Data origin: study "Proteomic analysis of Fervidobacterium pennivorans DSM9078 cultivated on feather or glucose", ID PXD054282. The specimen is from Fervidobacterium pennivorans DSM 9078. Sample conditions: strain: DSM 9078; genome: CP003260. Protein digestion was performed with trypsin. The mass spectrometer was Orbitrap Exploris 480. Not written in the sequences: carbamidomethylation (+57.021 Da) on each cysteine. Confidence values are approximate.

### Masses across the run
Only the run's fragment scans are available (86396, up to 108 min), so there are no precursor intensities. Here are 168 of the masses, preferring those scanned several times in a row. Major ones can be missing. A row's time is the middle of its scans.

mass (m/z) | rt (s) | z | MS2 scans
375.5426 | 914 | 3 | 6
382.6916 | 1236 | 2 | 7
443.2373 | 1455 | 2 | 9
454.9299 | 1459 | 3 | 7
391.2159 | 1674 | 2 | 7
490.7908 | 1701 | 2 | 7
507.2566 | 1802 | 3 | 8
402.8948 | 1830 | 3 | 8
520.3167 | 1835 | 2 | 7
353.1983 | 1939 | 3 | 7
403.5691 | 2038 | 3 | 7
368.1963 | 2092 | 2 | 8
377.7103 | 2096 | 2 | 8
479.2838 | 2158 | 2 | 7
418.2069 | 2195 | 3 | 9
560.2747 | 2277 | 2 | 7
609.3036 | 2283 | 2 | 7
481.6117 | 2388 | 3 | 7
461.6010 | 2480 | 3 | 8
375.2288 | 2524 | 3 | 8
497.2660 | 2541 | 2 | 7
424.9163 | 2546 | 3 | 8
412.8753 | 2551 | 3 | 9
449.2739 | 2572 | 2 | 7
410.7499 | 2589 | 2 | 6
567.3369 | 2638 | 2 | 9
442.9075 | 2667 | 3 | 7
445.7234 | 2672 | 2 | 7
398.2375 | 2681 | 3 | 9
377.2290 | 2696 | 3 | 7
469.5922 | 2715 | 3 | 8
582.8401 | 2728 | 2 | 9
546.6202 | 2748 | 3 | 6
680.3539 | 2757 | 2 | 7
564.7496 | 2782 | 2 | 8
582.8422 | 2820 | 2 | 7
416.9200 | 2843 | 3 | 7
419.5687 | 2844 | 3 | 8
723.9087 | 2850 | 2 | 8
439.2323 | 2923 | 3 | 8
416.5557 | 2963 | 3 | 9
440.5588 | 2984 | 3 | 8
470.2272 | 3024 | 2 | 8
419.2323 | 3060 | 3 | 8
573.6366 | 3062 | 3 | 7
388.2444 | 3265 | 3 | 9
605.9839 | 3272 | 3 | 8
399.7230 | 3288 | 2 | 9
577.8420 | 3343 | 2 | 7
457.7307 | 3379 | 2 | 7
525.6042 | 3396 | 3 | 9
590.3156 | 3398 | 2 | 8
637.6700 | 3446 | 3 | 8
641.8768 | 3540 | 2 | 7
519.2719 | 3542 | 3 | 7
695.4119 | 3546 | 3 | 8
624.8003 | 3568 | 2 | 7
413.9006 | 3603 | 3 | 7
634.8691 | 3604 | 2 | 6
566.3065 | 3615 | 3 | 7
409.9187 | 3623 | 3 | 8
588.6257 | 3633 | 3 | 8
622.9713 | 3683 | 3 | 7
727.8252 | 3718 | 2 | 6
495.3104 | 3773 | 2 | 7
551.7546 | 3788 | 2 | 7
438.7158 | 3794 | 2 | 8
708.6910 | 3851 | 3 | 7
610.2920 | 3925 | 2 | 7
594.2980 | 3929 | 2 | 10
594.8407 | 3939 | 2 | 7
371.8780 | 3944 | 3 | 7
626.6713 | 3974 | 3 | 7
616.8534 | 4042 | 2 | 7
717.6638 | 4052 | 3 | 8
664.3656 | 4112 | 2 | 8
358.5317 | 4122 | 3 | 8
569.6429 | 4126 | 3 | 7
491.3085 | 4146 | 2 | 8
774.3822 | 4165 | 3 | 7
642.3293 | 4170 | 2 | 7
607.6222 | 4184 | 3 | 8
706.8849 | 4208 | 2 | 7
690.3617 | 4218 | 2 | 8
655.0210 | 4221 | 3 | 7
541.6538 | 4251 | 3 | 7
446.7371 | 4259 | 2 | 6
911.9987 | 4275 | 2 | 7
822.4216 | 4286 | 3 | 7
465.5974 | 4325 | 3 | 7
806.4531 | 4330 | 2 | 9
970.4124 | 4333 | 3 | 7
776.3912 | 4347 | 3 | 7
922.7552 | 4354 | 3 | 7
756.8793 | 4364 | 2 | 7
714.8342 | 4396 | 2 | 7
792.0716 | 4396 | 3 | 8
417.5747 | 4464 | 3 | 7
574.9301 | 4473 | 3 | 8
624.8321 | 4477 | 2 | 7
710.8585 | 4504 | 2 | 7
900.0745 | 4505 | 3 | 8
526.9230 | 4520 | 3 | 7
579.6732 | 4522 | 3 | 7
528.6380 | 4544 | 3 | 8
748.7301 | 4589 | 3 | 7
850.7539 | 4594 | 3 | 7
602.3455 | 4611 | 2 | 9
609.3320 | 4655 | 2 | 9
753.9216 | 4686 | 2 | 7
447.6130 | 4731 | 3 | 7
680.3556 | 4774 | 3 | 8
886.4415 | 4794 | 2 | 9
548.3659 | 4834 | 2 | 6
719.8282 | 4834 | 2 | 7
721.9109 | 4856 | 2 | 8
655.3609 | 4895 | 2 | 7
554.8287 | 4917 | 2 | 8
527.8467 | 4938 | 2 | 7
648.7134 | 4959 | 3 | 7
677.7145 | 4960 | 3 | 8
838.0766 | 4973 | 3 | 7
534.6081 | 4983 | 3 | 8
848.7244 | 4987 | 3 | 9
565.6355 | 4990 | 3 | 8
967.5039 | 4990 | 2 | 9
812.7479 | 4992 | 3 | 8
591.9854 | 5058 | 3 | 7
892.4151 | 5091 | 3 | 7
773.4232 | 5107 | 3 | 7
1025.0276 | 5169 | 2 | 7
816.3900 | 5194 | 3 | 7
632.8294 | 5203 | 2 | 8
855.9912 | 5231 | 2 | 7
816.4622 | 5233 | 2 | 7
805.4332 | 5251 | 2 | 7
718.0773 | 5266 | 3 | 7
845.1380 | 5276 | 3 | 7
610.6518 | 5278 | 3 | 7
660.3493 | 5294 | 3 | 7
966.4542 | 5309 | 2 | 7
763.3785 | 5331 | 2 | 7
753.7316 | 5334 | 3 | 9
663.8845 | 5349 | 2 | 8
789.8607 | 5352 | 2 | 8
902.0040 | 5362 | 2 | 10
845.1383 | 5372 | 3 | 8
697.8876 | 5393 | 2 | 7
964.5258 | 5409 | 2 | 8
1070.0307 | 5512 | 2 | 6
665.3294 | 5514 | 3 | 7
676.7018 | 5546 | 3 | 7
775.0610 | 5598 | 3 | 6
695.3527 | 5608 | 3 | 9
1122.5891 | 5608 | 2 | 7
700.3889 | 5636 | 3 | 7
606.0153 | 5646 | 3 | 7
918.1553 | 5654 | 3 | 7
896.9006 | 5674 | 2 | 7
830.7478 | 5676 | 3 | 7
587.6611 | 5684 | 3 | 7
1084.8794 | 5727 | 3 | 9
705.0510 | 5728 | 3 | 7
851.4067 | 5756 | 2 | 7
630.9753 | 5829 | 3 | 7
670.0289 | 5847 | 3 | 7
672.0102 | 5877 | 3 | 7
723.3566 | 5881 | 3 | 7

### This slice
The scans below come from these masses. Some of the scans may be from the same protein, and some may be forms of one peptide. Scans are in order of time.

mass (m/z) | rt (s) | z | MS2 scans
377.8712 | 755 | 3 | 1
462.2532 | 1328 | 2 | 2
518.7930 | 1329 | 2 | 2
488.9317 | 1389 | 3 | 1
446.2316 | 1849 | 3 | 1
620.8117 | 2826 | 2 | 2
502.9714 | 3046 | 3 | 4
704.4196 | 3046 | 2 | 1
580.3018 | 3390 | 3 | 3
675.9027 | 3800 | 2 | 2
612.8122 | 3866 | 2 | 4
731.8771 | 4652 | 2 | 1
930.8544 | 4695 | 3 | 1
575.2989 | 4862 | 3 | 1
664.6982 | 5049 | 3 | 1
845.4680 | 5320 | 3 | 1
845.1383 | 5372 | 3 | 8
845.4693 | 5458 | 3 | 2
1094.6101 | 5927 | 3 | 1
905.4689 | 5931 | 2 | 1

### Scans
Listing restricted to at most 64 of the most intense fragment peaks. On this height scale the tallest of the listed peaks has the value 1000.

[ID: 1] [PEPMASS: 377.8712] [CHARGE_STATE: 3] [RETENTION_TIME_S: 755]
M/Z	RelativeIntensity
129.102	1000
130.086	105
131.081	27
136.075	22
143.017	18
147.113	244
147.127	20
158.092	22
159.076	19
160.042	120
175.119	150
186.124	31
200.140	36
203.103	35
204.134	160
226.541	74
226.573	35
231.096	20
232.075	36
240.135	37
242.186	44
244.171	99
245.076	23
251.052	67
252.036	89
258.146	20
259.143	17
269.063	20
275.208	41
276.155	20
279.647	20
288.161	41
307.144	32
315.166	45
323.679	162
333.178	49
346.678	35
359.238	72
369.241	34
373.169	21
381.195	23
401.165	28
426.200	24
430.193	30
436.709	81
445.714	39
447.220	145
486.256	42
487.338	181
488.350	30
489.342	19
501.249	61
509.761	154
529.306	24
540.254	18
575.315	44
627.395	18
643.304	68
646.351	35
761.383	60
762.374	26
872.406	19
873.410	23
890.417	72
Peptide call: LKEDAKNEGK (prob. 0.99)
From: Putative regulatory protein Ferpe_1962 (Ferpe_1962, H9UER7)
Identified fragments: 147.11 [y1]; 204.13 [y2]; 333.18 [y3]; 447.22 [y4]; 575.32 [y5]; 288.16 [y5²⁺]; 646.35 [y6]; 323.68 [y6²⁺]; 761.38 [y7]; 381.20 [y7²⁺]; 890.42 [y8]; 445.71 [y8²⁺]; 509.76 [y9²⁺]; 242.19 [b2]; 486.26 [b4]; 129.10 [y1-H2O]; 130.09 [y1-NH3]; 186.12 [y2-H2O]; 315.17 [y3-H2O]; 430.19 [y4-NH3]; 279.65 [y5-NH3²⁺]; 872.41 [y8-H2O]; 436.71 [y8-H2O²⁺]; 501.25 [y9-NH3²⁺]; 373.17 [int. KED]

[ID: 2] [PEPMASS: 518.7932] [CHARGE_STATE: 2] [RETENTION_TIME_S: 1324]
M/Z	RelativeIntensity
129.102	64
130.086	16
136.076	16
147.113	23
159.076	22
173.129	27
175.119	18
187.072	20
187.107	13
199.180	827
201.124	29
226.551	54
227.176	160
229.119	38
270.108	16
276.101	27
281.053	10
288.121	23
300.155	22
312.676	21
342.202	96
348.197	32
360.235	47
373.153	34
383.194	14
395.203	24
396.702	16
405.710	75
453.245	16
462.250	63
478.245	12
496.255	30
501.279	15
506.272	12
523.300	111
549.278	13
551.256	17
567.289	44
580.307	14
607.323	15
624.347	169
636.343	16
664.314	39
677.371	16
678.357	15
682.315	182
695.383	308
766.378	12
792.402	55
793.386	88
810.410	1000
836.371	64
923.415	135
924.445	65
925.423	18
Peptide call: LIDATYGRK (prob. 0.99)
From: Putative regulatory protein Ferpe_1962 (Ferpe_1962, H9UER7)
Identified fragments: 147.11 [y1]; 360.24 [y3]; 523.30 [y4]; 624.35 [y5]; 312.68 [y5²⁺]; 695.38 [y6]; 348.20 [y6²⁺]; 810.41 [y7]; 405.71 [y7²⁺]; 462.25 [y8²⁺]; 227.18 [b2]; 342.20 [b3]; 129.10 [y1-H2O]; 130.09 [y1-NH3]; 506.27 [y4-NH3]; 607.32 [y5-NH3]; 677.37 [y6-H2O]; 678.36 [y6-NH3]; 792.40 [y7-H2O]; 793.39 [y7-NH3]; 396.70 [y7-H2O²⁺]; 453.25 [y8-H2O²⁺]; 199.18 [a2]; 159.08 [int. DA-CO]; 187.07 [int. DA]; 201.12 [int. ID-CO]; 229.12 [int. ID]; 270.11 [int. DAT-H2O]; 288.12 [int. DAT]; 300.16 [int. IDA]; 478.25 [int. TYGR]; 136.08 [imm. Y]

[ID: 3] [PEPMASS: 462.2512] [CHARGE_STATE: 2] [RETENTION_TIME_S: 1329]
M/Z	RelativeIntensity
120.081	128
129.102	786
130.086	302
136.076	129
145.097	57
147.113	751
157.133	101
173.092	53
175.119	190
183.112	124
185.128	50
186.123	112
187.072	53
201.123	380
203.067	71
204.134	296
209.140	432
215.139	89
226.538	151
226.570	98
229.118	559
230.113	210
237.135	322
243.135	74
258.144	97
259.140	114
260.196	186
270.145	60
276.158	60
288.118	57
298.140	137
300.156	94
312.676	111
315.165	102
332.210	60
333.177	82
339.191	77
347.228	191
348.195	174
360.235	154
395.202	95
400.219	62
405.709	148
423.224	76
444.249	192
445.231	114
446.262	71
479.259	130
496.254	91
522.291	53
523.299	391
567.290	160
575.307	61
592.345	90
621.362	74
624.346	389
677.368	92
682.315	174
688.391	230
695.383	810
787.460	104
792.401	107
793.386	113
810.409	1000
Compared with scan 2, the neutral mass is about 113.08 Da lighter. Recurring here: scan 2's y3, y4, y5, y5²⁺, y6, y6²⁺, y7 and y7²⁺. Shifted by that mass: scan 2's b3 to 229.12 (b2 here).
Peptide call: IDATYGRK (prob. 0.99)
From: Putative regulatory protein Ferpe_1962 (Ferpe_1962, H9UER7)
Identified fragments: 147.11 [y1]; 360.24 [y3]; 523.30 [y4]; 624.35 [y5]; 312.68 [y5²⁺]; 695.38 [y6]; 348.20 [y6²⁺]; 810.41 [y7]; 405.71 [y7²⁺]; 229.12 [b2]; 300.16 [b3]; 129.10 [y1-H2O]; 130.09 [y1-NH3]; 677.37 [y6-H2O]; 339.19 [y6-H2O²⁺]; 792.40 [y7-H2O]; 793.39 [y7-NH3]; 201.12 [a2]; 145.10 [int. AT-CO]; 173.09 [int. AT]; 187.07 [int. DA]; 288.12 [int. DAT]; 136.08 [imm. Y]

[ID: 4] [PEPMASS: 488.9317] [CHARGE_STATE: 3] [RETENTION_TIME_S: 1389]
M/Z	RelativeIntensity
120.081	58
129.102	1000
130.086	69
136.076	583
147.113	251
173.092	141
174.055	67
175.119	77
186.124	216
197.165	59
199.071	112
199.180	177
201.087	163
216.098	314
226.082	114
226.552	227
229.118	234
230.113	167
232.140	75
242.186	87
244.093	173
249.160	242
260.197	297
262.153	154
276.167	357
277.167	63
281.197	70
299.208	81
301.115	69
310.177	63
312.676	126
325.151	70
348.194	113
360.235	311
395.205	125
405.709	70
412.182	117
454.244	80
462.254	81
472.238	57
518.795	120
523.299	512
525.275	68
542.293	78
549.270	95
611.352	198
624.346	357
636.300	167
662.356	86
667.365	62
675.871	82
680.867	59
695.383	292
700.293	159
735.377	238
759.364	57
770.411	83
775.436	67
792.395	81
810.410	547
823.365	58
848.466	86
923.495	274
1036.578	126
Against scan 2, the neutral mass is about 428.20 Da heavier. Shared peaks include scan 2's y4, y5, y5²⁺, y6, y6²⁺, y7, y7²⁺ and y8²⁺. Shifted by that mass: that scan's b3 to 770.41 (b7 here).
Peptide call: NEGKLIDATYGRK (prob. 0.99)
From: Putative regulatory protein Ferpe_1962 (Ferpe_1962, H9UER7)
Identified fragments: 147.11 [y1]; 360.24 [y3]; 523.30 [y4]; 262.15 [y4²⁺]; 624.35 [y5]; 312.68 [y5²⁺]; 695.38 [y6]; 348.19 [y6²⁺]; 810.41 [y7]; 405.71 [y7²⁺]; 923.50 [y8]; 462.25 [y8²⁺]; 1036.58 [y9]; 518.80 [y9²⁺]; 611.35 [y11²⁺]; 675.87 [y12²⁺]; 244.09 [b2]; 301.12 [b3]; 542.29 [b5]; 770.41 [b7]; 129.10 [y1-H2O]; 130.09 [y1-NH3]; 792.40 [y7-H2O]; 667.37 [y12-NH3²⁺]; 226.08 [b2-H2O]; 412.18 [b4-NH3]; 216.10 [a2]; 173.09 [int. AT]; 186.12 [int. GK]; 229.12 [int. ID]; 242.19 [int. KL]; 299.21 [int. GKL]; 136.08 [imm. Y]

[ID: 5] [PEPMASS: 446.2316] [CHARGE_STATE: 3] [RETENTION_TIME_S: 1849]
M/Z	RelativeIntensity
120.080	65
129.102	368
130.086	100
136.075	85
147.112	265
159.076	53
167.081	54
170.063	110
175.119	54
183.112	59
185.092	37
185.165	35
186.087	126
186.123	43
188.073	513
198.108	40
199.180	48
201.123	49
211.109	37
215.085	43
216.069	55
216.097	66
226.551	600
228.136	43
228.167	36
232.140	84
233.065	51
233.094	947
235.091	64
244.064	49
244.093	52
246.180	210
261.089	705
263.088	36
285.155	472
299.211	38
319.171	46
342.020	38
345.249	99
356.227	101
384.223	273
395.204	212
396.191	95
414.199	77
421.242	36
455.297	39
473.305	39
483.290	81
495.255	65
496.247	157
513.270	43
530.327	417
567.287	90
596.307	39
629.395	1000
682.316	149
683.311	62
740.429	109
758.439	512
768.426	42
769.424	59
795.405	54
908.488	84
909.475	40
Against scan 4, the neutral mass is about 128.10 Da lighter. Recurring here: that scan's b2. Moved by the same mass, divided by the ion's charge: scan 4's y3 to 232.14 (y2 here), y4 to 395.20 (y3 here), y4²⁺ to 198.11 (y3²⁺ here), y5 to 496.25 (y4 here), y6 to 567.29 (y5 here).
Peptide call: NEGKLIDATYGR (prob. 0.90)
From: Putative regulatory protein Ferpe_1962 (Ferpe_1962, H9UER7)
Identified fragments: 175.12 [y1]; 232.14 [y2]; 395.20 [y3]; 198.11 [y3²⁺]; 496.25 [y4]; 567.29 [y5]; 682.32 [y6]; 795.41 [y7]; 908.49 [y8]; 244.09 [b2]; 216.10 [a2]; 136.08 [imm. Y]
Probably mixed in: MEVGQVVK [z=2] - 147.11 [y1]; 246.18 [y2]; 261.09 [b2]; 345.25 [y3]; 473.31 [y4]; 530.33 [y5]; 629.40 [y6]; 758.44 [y7]

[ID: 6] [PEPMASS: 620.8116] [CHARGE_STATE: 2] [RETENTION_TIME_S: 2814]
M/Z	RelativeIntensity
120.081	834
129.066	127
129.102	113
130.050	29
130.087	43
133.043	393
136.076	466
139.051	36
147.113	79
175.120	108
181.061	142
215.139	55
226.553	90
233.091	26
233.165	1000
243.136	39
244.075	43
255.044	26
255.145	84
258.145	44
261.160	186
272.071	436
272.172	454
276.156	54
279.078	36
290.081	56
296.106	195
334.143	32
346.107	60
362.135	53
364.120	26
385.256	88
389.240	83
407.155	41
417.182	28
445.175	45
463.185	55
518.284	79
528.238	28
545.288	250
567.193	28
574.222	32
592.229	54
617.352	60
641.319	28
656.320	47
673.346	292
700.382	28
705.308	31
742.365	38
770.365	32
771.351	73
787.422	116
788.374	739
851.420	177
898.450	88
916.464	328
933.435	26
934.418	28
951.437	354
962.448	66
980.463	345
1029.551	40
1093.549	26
Peptide call: FIESM(+15.99)VEIEK (prob. 0.99)
From: Putative regulatory protein Ferpe_1962 (Ferpe_1962, H9UER7)
Identified fragments: 147.11 [y1]; 276.16 [y2]; 389.24 [y3]; 518.28 [y4]; 617.35 [y5]; 851.42 [y7]; 980.46 [y8]; 1093.55 [y9]; 261.16 [b2]; 129.10 [y1-H2O]; 130.09 [y1-NH3]; 258.15 [y2-H2O]; 787.42 [y7-CH4SO]; 916.46 [y8-CH4SO]; 962.45 [y8-H2O]; 1029.55 [y9-CH4SO]; 233.17 [a2]; 334.14 [int. SM(+15.99)V]; 346.11 [int. ESM(+15.99)-H2O]; 364.12 [int. ESM(+15.99)]; 463.19 [int. ESM(+15.99)V]; 120.08 [imm. F]

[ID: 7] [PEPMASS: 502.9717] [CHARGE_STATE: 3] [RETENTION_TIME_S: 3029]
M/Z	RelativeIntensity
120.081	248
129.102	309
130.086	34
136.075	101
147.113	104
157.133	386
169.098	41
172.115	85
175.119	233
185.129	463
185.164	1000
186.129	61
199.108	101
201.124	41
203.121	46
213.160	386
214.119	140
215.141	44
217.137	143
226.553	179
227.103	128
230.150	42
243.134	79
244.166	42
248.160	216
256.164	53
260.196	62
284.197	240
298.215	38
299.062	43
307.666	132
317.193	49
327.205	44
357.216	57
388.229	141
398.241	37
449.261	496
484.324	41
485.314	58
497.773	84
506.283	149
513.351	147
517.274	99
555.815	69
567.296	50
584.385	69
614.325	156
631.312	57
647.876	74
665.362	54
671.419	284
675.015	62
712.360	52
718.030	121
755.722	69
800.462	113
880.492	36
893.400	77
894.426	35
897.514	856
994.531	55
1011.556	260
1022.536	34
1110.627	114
Peptide call: VIAIVNPESAPLKR (prob. 0.99)
From: Putative regulatory protein Ferpe_1962 (Ferpe_1962, H9UER7)
Identified fragments: 175.12 [y1]; 513.35 [y4]; 584.39 [y5]; 671.42 [y6]; 800.46 [y7]; 897.51 [y8]; 449.26 [y8²⁺]; 1011.56 [y9]; 506.28 [y9²⁺]; 1110.63 [y10]; 555.82 [y10²⁺]; 647.88 [y12²⁺]; 213.16 [b2]; 284.20 [b3]; 327.21 [y6-H2O²⁺]; 880.49 [y8-NH3]; 994.53 [y9-NH3]; 497.77 [y9-NH3²⁺]; 185.16 [a2]; 157.13 [int. IA-CO]; 169.10 [int. AP]; 185.13 [int. IA]; 199.11 [int. PE-CO]; 214.12 [int. VN]; 227.10 [int. PE]; 298.22 [int. IAI]; 398.24 [int. AIVN]
Probably mixed in: KMLEEFDPEAAAR [z=3] - 317.19 [y3]; 388.23 [y4]; 517.27 [y5]; 614.33 [y6]; 631.31 [b5]; 893.40 [b7]

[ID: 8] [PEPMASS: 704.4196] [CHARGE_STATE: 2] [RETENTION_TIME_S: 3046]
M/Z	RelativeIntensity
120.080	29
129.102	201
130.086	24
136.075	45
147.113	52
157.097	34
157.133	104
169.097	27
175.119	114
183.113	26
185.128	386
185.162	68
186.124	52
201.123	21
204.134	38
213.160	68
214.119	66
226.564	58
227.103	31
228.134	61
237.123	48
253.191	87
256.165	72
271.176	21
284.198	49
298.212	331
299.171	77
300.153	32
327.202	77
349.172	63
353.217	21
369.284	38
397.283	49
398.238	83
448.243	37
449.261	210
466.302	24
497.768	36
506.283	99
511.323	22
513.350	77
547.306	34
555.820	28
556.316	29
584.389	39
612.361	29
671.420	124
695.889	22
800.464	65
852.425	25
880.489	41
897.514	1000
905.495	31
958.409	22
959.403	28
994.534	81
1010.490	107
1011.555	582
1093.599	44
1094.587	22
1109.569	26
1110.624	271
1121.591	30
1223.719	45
Relative to scan 7, the neutral mass is about 99.07 Da lighter. Recurring here: scan 7's y6, y7, y8, y8²⁺, y9, y9²⁺, y10 and y10²⁺. Moved by the same mass: that scan's b3 to 185.13 (b2 here).
Peptide call: IAIVNPESAPLKR (prob. 0.99)
From: Putative regulatory protein Ferpe_1962 (Ferpe_1962, H9UER7)
Identified fragments: 175.12 [y1]; 513.35 [y4]; 584.39 [y5]; 671.42 [y6]; 800.46 [y7]; 897.51 [y8]; 449.26 [y8²⁺]; 1011.56 [y9]; 506.28 [y9²⁺]; 1110.62 [y10]; 555.82 [y10²⁺]; 1223.72 [y11]; 612.36 [y11²⁺]; 185.13 [b2]; 298.21 [b3]; 397.28 [b4]; 511.32 [b5]; 880.49 [y8-NH3]; 994.53 [y9-NH3]; 497.77 [y9-NH3²⁺]; 1093.60 [y10-NH3]; 547.31 [y10-NH3²⁺]; 157.13 [a2]; 369.28 [a4]; 169.10 [int. AP]; 186.12 [int. VN-CO]; 213.16 [int. IV]; 214.12 [int. VN]; 227.10 [int. PE]; 284.20 [int. AIV]; 327.20 [int. IVN]; 398.24 [int. AIVN]; 556.32 [y10²⁺ M+1]

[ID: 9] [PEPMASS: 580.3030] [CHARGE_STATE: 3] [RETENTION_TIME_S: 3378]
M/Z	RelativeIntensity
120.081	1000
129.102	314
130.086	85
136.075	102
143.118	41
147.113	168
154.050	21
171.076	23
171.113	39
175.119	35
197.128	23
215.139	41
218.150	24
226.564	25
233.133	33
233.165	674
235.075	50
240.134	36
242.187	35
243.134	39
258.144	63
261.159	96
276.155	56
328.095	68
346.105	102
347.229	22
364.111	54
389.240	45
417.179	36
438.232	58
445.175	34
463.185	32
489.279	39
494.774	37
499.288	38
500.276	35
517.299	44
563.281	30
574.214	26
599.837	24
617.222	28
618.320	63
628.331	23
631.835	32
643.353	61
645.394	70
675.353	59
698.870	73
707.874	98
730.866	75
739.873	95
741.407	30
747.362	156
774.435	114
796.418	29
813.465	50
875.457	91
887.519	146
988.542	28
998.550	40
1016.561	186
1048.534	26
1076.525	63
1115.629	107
Relative to scan 6, the neutral mass is about 498.28 Da heavier. Recurring here: scan 6's b2, y1, y2 and y3. Shifted by that mass: that scan's y4 to 1016.56 (y8 here), y5 to 1115.63 (y9 here).
Peptide call: FIESM(+15.99)VEIEKQLEK (prob. 0.99)
From: Putative regulatory protein Ferpe_1962 (Ferpe_1962, H9UER7)
Identified fragments: 147.11 [y1]; 276.16 [y2]; 389.24 [y3]; 517.30 [y4]; 645.39 [y5]; 774.44 [y6]; 887.52 [y7]; 1016.56 [y8]; 1115.63 [y9]; 631.84 [y10²⁺]; 675.35 [y11²⁺]; 739.87 [y12²⁺]; 796.42 [y13²⁺]; 261.16 [b2]; 129.10 [y1-H2O]; 130.09 [y1-NH3]; 258.14 [y2-H2O]; 499.29 [y4-H2O]; 500.28 [y4-NH3]; 998.55 [y8-H2O]; 599.84 [y10-CH4SO²⁺]; 643.35 [y11-CH4SO²⁺]; 707.87 [y12-CH4SO²⁺]; 730.87 [y12-H2O²⁺]; 233.17 [a2]; 215.14 [int. IE-CO]; 235.08 [int. SM(+15.99)]; 243.13 [int. IE]; 463.19 [int. ESM(+15.99)V]; 120.08 [imm. F]

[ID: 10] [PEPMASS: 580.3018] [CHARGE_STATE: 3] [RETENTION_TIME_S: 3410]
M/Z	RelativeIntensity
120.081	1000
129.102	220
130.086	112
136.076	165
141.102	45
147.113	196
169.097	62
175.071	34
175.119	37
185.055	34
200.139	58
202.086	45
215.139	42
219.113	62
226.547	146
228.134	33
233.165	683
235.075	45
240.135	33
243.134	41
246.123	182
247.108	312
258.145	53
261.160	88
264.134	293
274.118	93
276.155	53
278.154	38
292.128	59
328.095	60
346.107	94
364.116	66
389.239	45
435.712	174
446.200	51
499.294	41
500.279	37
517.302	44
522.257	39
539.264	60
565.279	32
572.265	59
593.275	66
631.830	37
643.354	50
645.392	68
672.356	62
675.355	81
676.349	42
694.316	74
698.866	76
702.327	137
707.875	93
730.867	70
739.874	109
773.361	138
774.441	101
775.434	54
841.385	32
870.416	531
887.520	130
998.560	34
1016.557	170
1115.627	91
The same precursor as scan 9. Shared peaks include scan 9's y5, y6, y7, y8, y9, y10²⁺, y11²⁺ and y12²⁺.
Peptide call: FIESM(+15.99)VEIEKQLEK (prob. 0.99)
From: Putative regulatory protein Ferpe_1962 (Ferpe_1962, H9UER7)
Identified fragments: 147.11 [y1]; 276.16 [y2]; 389.24 [y3]; 517.30 [y4]; 645.39 [y5]; 774.44 [y6]; 887.52 [y7]; 1016.56 [y8]; 1115.63 [y9]; 631.83 [y10²⁺]; 675.36 [y11²⁺]; 739.87 [y12²⁺]; 261.16 [b2]; 129.10 [y1-H2O]; 130.09 [y1-NH3]; 258.15 [y2-H2O]; 998.56 [y8-H2O]; 643.35 [y11-CH4SO²⁺]; 707.88 [y12-CH4SO²⁺]; 730.87 [y12-H2O²⁺]; 233.17 [a2]; 215.14 [int. IE-CO]; 235.08 [int. SM(+15.99)]; 243.13 [int. IE]; 346.11 [int. ESM(+15.99)-H2O]; 364.12 [int. ESM(+15.99)]; 120.08 [imm. F]
Probably mixed in: QYPAYNFMK [z=2] - 278.15 [y2]; 292.13 [b2]; 539.26 [y4]; 702.33 [y5]; 773.36 [y6]; 870.42 [y7]

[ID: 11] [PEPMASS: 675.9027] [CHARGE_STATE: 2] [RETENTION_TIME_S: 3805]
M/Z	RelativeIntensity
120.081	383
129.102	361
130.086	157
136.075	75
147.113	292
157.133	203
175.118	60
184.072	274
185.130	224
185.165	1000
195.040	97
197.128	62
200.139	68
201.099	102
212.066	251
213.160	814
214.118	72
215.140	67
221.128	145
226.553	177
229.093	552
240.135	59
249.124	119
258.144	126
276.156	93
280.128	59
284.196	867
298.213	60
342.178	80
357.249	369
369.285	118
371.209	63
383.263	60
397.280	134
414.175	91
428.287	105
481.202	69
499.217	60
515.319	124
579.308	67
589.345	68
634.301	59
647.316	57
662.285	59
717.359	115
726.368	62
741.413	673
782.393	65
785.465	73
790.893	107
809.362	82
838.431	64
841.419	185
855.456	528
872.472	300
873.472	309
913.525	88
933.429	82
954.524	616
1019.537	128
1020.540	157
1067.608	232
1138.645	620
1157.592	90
Compared with scan 7, this peptide measures about 156.10 Da lighter. Recurring here: scan 7's b2 and b3. Moved by the same mass, divided by the ion's charge: that scan's y4 to 357.25 (y3 here), y5 to 428.29 (y4 here), y6 to 515.32 (y5 here), y8 to 741.41 (y7 here), y8²⁺ to 371.21 (y7²⁺ here).
Peptide call: VIAIVNPESAPLK (prob. 0.99)
From: Putative regulatory protein Ferpe_1962 (Ferpe_1962, H9UER7)
Identified fragments: 147.11 [y1]; 357.25 [y3]; 428.29 [y4]; 515.32 [y5]; 741.41 [y7]; 371.21 [y7²⁺]; 855.46 [y8]; 954.52 [y9]; 1067.61 [y10]; 1138.65 [y11]; 213.16 [b2]; 284.20 [b3]; 397.28 [b4]; 129.10 [y1-H2O]; 130.09 [y1-NH3]; 838.43 [y8-NH3]; 185.17 [a2]; 369.29 [a4]; 214.12 [int. VN]; 298.21 [int. IAI]

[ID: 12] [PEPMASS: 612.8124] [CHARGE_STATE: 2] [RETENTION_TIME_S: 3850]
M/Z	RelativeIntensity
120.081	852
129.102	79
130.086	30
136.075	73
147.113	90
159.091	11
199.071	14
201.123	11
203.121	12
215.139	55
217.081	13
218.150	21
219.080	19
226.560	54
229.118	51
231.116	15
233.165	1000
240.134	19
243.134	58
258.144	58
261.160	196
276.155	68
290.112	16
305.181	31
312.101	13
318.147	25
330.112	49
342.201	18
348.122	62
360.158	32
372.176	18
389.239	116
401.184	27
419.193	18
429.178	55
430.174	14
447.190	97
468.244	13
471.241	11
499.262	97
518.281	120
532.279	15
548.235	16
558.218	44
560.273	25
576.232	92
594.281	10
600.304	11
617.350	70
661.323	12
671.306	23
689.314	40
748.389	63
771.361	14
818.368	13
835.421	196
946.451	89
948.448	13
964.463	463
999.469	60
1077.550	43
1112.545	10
Compared with scan 6, this peptide measures about 16.00 Da lighter. Recurring here: scan 6's b2, y1, y2, y3, y4 and y5. Shifted by that mass: that scan's y7 to 835.42, y8 to 964.46, y9 to 1077.55.
Peptide call: FIESMVEIEK (prob. 0.99)
From: Putative regulatory protein Ferpe_1962 (Ferpe_1962, H9UER7)
Identified fragments: 147.11 [y1]; 276.16 [y2]; 389.24 [y3]; 518.28 [y4]; 617.35 [y5]; 748.39 [y6]; 835.42 [y7]; 964.46 [y8]; 1077.55 [y9]; 261.16 [b2]; 129.10 [y1-H2O]; 130.09 [y1-NH3]; 258.14 [y2-H2O]; 946.45 [y8-H2O]; 818.37 [b7-H2O]; 233.17 [a2]; 199.07 [int. ES-H2O]; 201.12 [int. VE-CO]; 203.12 [int. MV-CO]; 215.14 [int. IE-CO]; 217.08 [int. ES]; 219.08 [int. SM]; 229.12 [int. VE]; 231.12 [int. MV]; 243.13 [int. IE]; 318.15 [int. SMV]; 330.11 [int. ESM-H2O]; 342.20 [int. VEI]; 348.12 [int. ESM]; 360.16 [int. MVE]; 372.18 [int. EIE]; 447.19 [int. ESMV]; 471.24 [int. VEIE]; 120.08 [imm. F]

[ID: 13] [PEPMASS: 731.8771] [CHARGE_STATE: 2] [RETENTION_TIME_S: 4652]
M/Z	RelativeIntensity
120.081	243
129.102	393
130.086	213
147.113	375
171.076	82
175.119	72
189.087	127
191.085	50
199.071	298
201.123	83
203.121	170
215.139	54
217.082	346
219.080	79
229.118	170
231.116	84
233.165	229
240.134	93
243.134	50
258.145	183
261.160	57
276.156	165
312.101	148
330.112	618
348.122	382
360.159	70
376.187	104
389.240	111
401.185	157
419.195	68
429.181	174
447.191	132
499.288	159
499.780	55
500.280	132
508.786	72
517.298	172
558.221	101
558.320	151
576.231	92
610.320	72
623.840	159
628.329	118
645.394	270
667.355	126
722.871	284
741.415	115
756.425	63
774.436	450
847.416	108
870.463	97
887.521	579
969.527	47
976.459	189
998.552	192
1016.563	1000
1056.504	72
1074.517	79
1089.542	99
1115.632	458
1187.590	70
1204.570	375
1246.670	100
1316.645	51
Relative to scan 10, this peptide measures about 276.14 Da lighter. The peaks in common include that scan's y2, y3, y4, y5, y6, y7, y8 and y9.
Peptide call: ESMVEIEKQLEK (prob. 0.99)
From: Putative regulatory protein Ferpe_1962 (Ferpe_1962, H9UER7)
Identified fragments: 147.11 [y1]; 276.16 [y2]; 389.24 [y3]; 517.30 [y4]; 645.39 [y5]; 774.44 [y6]; 887.52 [y7]; 1016.56 [y8]; 508.79 [y8²⁺]; 1115.63 [y9]; 558.32 [y9²⁺]; 1246.67 [y10]; 623.84 [y10²⁺]; 667.36 [y11²⁺]; 217.08 [b2]; 348.12 [b3]; 447.19 [b4]; 576.23 [b5]; 1074.52 [b9]; 1187.59 [b10]; 1316.65 [b11]; 129.10 [y1-H2O]; 130.09 [y1-NH3]; 258.15 [y2-H2O]; 499.29 [y4-H2O]; 756.43 [y6-H2O]; 998.55 [y8-H2O]; 499.78 [y8-H2O²⁺]; 199.07 [b2-H2O]; 330.11 [b3-H2O]; 429.18 [b4-H2O]; 558.22 [b5-H2O]; 1056.50 [b9-H2O]; 189.09 [a2]; 419.20 [a4]; 722.87 [prec-H2O²⁺]; 191.09 [int. SM-CO]; 201.12 [int. VE-CO]; 203.12 [int. MV-CO]; 215.14 [int. EI-CO]; 219.08 [int. SM]; 229.12 [int. VE]; 231.12 [int. MV]; 243.13 [int. EI]; 360.16 [int. MVE]

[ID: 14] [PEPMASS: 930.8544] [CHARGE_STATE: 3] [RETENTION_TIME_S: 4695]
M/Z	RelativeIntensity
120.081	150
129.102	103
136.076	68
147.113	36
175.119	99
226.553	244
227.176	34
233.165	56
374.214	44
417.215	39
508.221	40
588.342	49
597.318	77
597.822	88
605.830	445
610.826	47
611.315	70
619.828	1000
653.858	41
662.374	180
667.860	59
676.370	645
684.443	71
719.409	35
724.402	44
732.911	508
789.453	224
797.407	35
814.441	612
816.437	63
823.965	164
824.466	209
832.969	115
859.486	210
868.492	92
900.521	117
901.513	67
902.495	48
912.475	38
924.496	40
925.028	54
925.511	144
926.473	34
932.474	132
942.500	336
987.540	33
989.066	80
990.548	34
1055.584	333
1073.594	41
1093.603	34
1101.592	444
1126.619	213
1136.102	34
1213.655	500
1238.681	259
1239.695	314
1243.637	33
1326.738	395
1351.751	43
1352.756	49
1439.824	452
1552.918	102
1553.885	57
Peptide call: TRSILITDSNHIILSAIQPETIAQR (prob. 0.99)
From: Putative regulatory protein Ferpe_1962 (Ferpe_1962, H9UER7)
Identified fragments: 175.12 [y1]; 374.21 [y3]; 588.34 [y5]; 814.44 [y7]; 942.50 [y8]; 1055.58 [y9]; 1126.62 [y10]; 1213.66 [y11]; 1326.74 [y12]; 1439.82 [y13]; 1552.92 [y14]; 684.44 [b6]; 900.52 [b8]; 987.54 [b9]; 1101.59 [b10]; 619.83 [b11²⁺]; 676.37 [b12²⁺]; 732.91 [b13²⁺]; 789.45 [b14²⁺]; 832.97 [b15²⁺]; 868.49 [b16²⁺]; 925.03 [b17²⁺]; 989.07 [b18²⁺]; 797.41 [y7-NH3]; 924.50 [y8-H2O]; 610.83 [b11-H2O²⁺]; 611.32 [b11-NH3²⁺]; 667.86 [b12-NH3²⁺]; 724.40 [b13-NH3²⁺]; 823.97 [b15-H2O²⁺]; 824.47 [b15-NH3²⁺]; 859.49 [b16-H2O²⁺]; 1093.60 [b20-NH3²⁺]; 1073.59 [a10]; 227.18 [int. IL]

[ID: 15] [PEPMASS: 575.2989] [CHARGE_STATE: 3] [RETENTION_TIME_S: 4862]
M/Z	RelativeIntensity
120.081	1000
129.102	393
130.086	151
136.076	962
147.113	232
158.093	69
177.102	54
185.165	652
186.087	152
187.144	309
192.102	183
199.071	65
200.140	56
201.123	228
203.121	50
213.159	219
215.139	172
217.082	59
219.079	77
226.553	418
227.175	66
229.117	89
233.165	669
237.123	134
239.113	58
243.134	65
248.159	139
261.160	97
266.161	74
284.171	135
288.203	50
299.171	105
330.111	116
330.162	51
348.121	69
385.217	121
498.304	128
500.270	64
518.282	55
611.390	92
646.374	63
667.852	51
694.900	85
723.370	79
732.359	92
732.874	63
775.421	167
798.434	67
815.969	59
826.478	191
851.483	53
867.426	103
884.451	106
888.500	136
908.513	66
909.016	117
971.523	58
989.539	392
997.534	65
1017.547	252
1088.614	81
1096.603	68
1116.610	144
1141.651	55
Compared with scan 10, this peptide measures about 15.01 Da lighter. Shared peaks include scan 10's b2 and y1. Shifted by that mass, divided by the ion's charge: that scan's y11²⁺ to 667.85, y12²⁺ to 732.36.
Peptide call: FIESMVEIEKQ(+0.98)LEK (prob. 0.95)
From: Putative regulatory protein Ferpe_1962 (Ferpe_1962, H9UER7)
Identified fragments: 147.11 [y1]; 518.28 [y4]; 646.37 [y5]; 775.42 [y6]; 888.50 [y7]; 1017.55 [y8]; 1116.61 [y9]; 667.85 [y11²⁺]; 732.36 [y12²⁺]; 261.16 [b2]; 129.10 [y1-H2O]; 130.09 [y1-NH3]; 500.27 [y4-H2O]; 723.37 [y12-H2O²⁺]; 233.17 [a2]; 330.11 [int. ESM-H2O]; 348.12 [int. ESM]; 120.08 [imm. F]

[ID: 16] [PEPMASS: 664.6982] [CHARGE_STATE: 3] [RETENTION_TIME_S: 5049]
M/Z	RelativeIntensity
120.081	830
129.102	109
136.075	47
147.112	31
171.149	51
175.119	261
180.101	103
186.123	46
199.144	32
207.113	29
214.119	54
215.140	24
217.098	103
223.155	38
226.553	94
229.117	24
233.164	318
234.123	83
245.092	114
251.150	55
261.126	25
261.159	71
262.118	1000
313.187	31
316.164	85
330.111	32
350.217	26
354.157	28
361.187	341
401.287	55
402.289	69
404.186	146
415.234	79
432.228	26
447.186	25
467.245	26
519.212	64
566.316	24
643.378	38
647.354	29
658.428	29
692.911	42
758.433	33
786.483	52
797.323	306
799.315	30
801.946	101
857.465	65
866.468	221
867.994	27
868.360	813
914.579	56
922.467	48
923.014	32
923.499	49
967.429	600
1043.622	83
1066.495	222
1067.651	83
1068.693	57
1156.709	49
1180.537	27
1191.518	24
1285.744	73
Relative to scan 12, the neutral mass is about 767.46 Da heavier. Shared peaks include that scan's b2. Moved by the same mass: scan 12's y1 to 914.58 (y7 here), y2 to 1043.62 (y8 here), y3 to 1156.71 (y9 here), y4 to 1285.74 (y10 here).
Peptide call: FIESMVEIEKQLEKIR (prob. 0.99)
From: Putative regulatory protein Ferpe_1962 (Ferpe_1962, H9UER7)
Identified fragments: 175.12 [y1]; 658.43 [y5]; 786.48 [y6]; 914.58 [y7]; 1043.62 [y8]; 1156.71 [y9]; 1285.74 [y10]; 643.38 [y10²⁺]; 692.91 [y11²⁺]; 758.43 [y12²⁺]; 801.95 [y13²⁺]; 866.47 [y14²⁺]; 923.01 [y15²⁺]; 261.16 [b2]; 857.47 [y14-H2O²⁺]; 233.16 [a2]; 120.08 [imm. F]
Probably mixed in: FNVVAMFDNDR [z=2] - 262.12 [b2]; 361.19 [b3]; 404.19 [y3]; 519.21 [y4]; 797.32 [y6]; 868.36 [y7]; 967.43 [y8]; 1066.50 [y9]; 1180.54 [y10]

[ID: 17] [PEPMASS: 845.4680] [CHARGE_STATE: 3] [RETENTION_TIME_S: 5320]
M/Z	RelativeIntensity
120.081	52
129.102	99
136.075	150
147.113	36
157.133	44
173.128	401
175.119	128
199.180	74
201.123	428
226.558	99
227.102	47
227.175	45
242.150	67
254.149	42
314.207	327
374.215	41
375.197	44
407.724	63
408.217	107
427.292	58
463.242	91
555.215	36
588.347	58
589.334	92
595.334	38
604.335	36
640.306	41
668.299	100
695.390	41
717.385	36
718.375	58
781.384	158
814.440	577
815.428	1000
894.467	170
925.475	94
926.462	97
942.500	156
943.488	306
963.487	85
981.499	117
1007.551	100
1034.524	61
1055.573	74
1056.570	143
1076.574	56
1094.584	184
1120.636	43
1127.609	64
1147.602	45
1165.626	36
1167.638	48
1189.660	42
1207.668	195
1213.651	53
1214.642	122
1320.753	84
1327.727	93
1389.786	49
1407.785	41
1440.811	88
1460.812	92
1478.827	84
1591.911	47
Peptide call: SILITDSNHIILSAIQPETIAQ(+0.98)R (prob. 0.75) / SILITDSNHIILSAIQ(+0.98)PETIAQR (prob. 0.15)
The fragments leave the site open.
From: Putative regulatory protein Ferpe_1962 (Ferpe_1962, H9UER7)
Identified fragments, taking the likeliest candidate: 175.12 [y1]; 375.20 [y3]; 589.33 [y5]; 718.38 [y6]; 815.43 [y7]; 408.22 [y7²⁺]; 943.49 [y8]; 1056.57 [y9]; 1127.61 [y10]; 1214.64 [y11]; 1327.73 [y12]; 1440.81 [y13]; 1167.64 [y21²⁺]; 201.12 [b2]; 314.21 [b3]; 427.29 [b4]; 981.50 [b9]; 1094.58 [b10]; 1207.67 [b11]; 604.34 [b11²⁺]; 1320.75 [b12]; 1407.79 [b13]; 1478.83 [b14]; 1591.91 [b15]; 925.48 [y8-H2O]; 926.46 [y8-NH3]; 463.24 [y8-H2O²⁺]; 963.49 [b9-H2O]; 1076.57 [b10-H2O]; 1189.66 [b11-H2O]; 595.33 [b11-H2O²⁺]; 1389.79 [b13-H2O]; 695.39 [b13-H2O²⁺]; 1460.81 [b14-H2O]; 173.13 [a2]; 199.18 [int. IL-CO]; 227.10 [int. PE]; 227.18 [int. IL]; 242.15 [int. IQ]

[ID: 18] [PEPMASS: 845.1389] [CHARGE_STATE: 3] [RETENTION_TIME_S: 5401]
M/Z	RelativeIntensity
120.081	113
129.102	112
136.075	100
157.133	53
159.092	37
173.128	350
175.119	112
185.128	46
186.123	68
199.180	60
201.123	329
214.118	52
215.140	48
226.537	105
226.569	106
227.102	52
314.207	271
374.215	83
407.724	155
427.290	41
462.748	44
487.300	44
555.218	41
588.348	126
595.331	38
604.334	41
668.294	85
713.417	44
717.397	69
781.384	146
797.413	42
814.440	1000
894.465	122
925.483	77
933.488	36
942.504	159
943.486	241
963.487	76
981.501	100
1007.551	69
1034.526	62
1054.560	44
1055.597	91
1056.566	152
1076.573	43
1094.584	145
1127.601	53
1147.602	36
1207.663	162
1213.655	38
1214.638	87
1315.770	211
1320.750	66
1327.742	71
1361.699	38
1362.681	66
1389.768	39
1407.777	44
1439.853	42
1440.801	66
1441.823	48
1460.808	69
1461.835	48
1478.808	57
Compared with scan 14, this peptide measures about 257.15 Da lighter. Recurring here: that scan's y1, y3, y5, y7, y8, y9 and y11. Shifted by that mass, divided by the ion's charge: that scan's b6 to 427.29 (b4 here), b13²⁺ to 604.33 (b11²⁺ here).
Peptide call: SILITDSNHIILSAIQPETIAQR (prob. 0.99)
From: Putative regulatory protein Ferpe_1962 (Ferpe_1962, H9UER7)
Identified fragments: 175.12 [y1]; 374.22 [y3]; 487.30 [y4]; 588.35 [y5]; 717.40 [y6]; 814.44 [y7]; 407.72 [y7²⁺]; 942.50 [y8]; 1055.60 [y9]; 1213.66 [y11]; 201.12 [b2]; 314.21 [b3]; 427.29 [b4]; 981.50 [b9]; 1094.58 [b10]; 1207.66 [b11]; 604.33 [b11²⁺]; 1320.75 [b12]; 1407.78 [b13]; 1478.81 [b14]; 797.41 [y7-NH3]; 925.48 [y8-NH3]; 462.75 [y8-H2O²⁺]; 963.49 [b9-H2O]; 1076.57 [b10-H2O]; 595.33 [b11-H2O²⁺]; 1389.77 [b13-H2O]; 1460.81 [b14-H2O]; 173.13 [a2]; 157.13 [int. AI-CO]; 185.13 [int. AI]; 215.14 [int. IT]; 227.10 [int. PE]

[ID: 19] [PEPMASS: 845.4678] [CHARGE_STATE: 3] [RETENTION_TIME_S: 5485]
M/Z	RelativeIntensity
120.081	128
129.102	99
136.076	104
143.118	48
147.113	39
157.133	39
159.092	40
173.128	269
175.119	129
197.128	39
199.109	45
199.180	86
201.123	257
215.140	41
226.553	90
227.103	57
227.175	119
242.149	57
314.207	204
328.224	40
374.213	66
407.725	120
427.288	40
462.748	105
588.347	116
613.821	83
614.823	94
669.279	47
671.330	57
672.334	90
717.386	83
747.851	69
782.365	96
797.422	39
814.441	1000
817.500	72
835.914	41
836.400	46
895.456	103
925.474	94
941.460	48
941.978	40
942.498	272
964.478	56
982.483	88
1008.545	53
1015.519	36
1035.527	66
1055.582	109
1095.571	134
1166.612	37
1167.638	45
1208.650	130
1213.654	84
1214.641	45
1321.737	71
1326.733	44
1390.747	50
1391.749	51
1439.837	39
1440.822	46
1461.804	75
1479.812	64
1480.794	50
Against scan 18, this peptide measures about 0.99 Da heavier. Shared peaks include scan 18's y3, y5, y6, y7, y7²⁺, y8, y9 and y11. Shifted by that mass: scan 18's b9 to 982.48, b10 to 1095.57, b11 to 1208.65, b12 to 1321.74, b14 to 1479.81.
Peptide call: SILITDSN(+0.98)HIILSAIQPETIAQR (prob. 0.95)
From: Putative regulatory protein Ferpe_1962 (Ferpe_1962, H9UER7)
Identified fragments: 175.12 [y1]; 374.21 [y3]; 588.35 [y5]; 717.39 [y6]; 814.44 [y7]; 407.73 [y7²⁺]; 942.50 [y8]; 1055.58 [y9]; 1213.65 [y11]; 1326.73 [y12]; 1167.64 [y21²⁺]; 201.12 [b2]; 314.21 [b3]; 427.29 [b4]; 982.48 [b9]; 1095.57 [b10]; 1208.65 [b11]; 1321.74 [b12]; 1479.81 [b14]; 797.42 [y7-NH3]; 925.47 [y8-NH3]; 462.75 [y8-H2O²⁺]; 964.48 [b9-H2O]; 1390.75 [b13-H2O]; 1391.75 [b13-NH3]; 1461.80 [b14-H2O]; 173.13 [a2]; 197.13 [int. IT-H2O]; 199.11 [int. PE-CO]; 199.18 [int. IL-CO]; 215.14 [int. IT]; 227.10 [int. PE]; 227.18 [int. IL]; 242.15 [int. IQ]; 328.22 [int. LIT]

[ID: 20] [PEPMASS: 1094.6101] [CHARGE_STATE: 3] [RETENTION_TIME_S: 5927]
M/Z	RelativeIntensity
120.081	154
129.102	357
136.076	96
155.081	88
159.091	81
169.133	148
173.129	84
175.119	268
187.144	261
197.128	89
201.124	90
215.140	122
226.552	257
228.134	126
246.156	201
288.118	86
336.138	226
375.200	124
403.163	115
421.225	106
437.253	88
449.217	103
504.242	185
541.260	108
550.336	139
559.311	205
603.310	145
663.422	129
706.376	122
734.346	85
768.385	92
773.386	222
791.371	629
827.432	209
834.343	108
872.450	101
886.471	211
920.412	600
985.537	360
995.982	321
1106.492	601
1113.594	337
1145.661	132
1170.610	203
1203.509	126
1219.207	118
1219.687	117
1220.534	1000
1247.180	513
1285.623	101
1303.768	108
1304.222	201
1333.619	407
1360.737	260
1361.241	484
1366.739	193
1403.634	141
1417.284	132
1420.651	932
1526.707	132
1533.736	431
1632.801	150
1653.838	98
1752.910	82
Peptide call: MFGLINIGFGNVIAGDRVIAIVNPESAPLKR (prob. 0.60)
From: Putative regulatory protein Ferpe_1962 (Ferpe_1962, H9UER7), if the peptide is right
Identified fragments: 175.12 [y1]; 1247.18 [y24²⁺]; 1303.77 [y25²⁺]; 1360.74 [y26²⁺]; 1417.28 [y27²⁺]; 336.14 [b3]; 449.22 [b4]; 985.54 [b19-H2O²⁺]; 421.23 [a4]; 120.08 [imm. F]; 1361.24 [y26²⁺ M+1]

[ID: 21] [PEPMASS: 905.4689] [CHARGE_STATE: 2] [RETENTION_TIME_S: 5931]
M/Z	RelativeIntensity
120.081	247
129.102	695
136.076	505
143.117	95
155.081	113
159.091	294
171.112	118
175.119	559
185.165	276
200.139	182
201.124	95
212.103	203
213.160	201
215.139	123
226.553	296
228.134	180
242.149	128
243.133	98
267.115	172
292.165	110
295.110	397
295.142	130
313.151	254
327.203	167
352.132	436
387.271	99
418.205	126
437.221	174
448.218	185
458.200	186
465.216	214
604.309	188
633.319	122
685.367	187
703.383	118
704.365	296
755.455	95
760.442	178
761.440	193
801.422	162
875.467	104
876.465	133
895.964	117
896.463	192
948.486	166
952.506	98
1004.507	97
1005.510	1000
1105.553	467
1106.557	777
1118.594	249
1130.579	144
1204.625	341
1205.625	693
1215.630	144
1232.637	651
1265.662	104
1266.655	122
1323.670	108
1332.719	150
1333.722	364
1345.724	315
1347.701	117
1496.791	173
Peptide call: M(+15.99)FGLINIGFGNVIAGDR (prob. 0.99)
From: Putative regulatory protein Ferpe_1962 (Ferpe_1962, H9UER7)
Identified fragments: 175.12 [y1]; 418.21 [y4]; 801.42 [y8]; 948.49 [y9]; 1005.51 [y10]; 1118.59 [y11]; 1232.64 [y12]; 1345.72 [y13]; 295.11 [b2]; 352.13 [b3]; 465.22 [b4]; 267.12 [a2]; 437.22 [a4]; 896.46 [prec-H2O²⁺]; 242.15 [int. IAG]; 327.20 [int. NVI]; 120.08 [imm. F]

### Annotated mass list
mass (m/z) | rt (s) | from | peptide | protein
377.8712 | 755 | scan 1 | LKEDAKNEGK | Putative regulatory protein Ferpe_1962 (H9UER7)
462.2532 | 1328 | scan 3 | IDATYGRK | Putative regulatory protein Ferpe_1962 (H9UER7)
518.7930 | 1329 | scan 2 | LIDATYGRK | Putative regulatory protein Ferpe_1962 (H9UER7)
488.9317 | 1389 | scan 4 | NEGKLIDATYGRK | Putative regulatory protein Ferpe_1962 (H9UER7)
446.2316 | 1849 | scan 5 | NEGKLIDATYGR | Putative regulatory protein Ferpe_1962 (H9UER7)
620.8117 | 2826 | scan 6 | FIESM(+15.99)VEIEK | Putative regulatory protein Ferpe_1962 (H9UER7)
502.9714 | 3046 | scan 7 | VIAIVNPESAPLKR | Putative regulatory protein Ferpe_1962 (H9UER7)
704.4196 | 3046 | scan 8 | IAIVNPESAPLKR | Putative regulatory protein Ferpe_1962 (H9UER7)
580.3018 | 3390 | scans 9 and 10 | FIESM(+15.99)VEIEKQLEK | Putative regulatory protein Ferpe_1962 (H9UER7)
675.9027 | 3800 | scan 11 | VIAIVNPESAPLK | Putative regulatory protein Ferpe_1962 (H9UER7)
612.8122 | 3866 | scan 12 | FIESMVEIEK | Putative regulatory protein Ferpe_1962 (H9UER7)
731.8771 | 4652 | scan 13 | ESMVEIEKQLEK | Putative regulatory protein Ferpe_1962 (H9UER7)
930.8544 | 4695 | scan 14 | TRSILITDSNHIILSAIQPETIAQR | Putative regulatory protein Ferpe_1962 (H9UER7)
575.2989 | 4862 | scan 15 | FIESMVEIEKQ(+0.98)LEK | Putative regulatory protein Ferpe_1962 (H9UER7)
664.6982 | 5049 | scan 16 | FIESMVEIEKQLEKIR | Putative regulatory protein Ferpe_1962 (H9UER7)
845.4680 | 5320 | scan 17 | SILITDSNHIILSAIQPETIAQ(+0.98)R (site uncertain) | Putative regulatory protein Ferpe_1962 (H9UER7)
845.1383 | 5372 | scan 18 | SILITDSNHIILSAIQPETIAQR | Putative regulatory protein Ferpe_1962 (H9UER7)
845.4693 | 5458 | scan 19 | SILITDSN(+0.98)HIILSAIQPETIAQR | Putative regulatory protein Ferpe_1962 (H9UER7)
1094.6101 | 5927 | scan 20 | MFGLINIGFGNVIAGDRVIAIVNPESAPLKR (uncertain) | Putative regulatory protein Ferpe_1962 (H9UER7), if the peptide is right
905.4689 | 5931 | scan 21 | M(+15.99)FGLINIGFGNVIAGDR | Putative regulatory protein Ferpe_1962 (H9UER7)

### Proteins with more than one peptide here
- Scans 1, 2, 3, 4, 5, 6, 7, 8, 9, 10, 11, 12, 13, 14, 15, 16, 17, 18, 19 and 21: 15 peptides of Putative regulatory protein Ferpe_1962 (Ferpe_1962, H9UER7). These scans cover residues 1-91 of its 93 residues. Scan 20 may belong here too.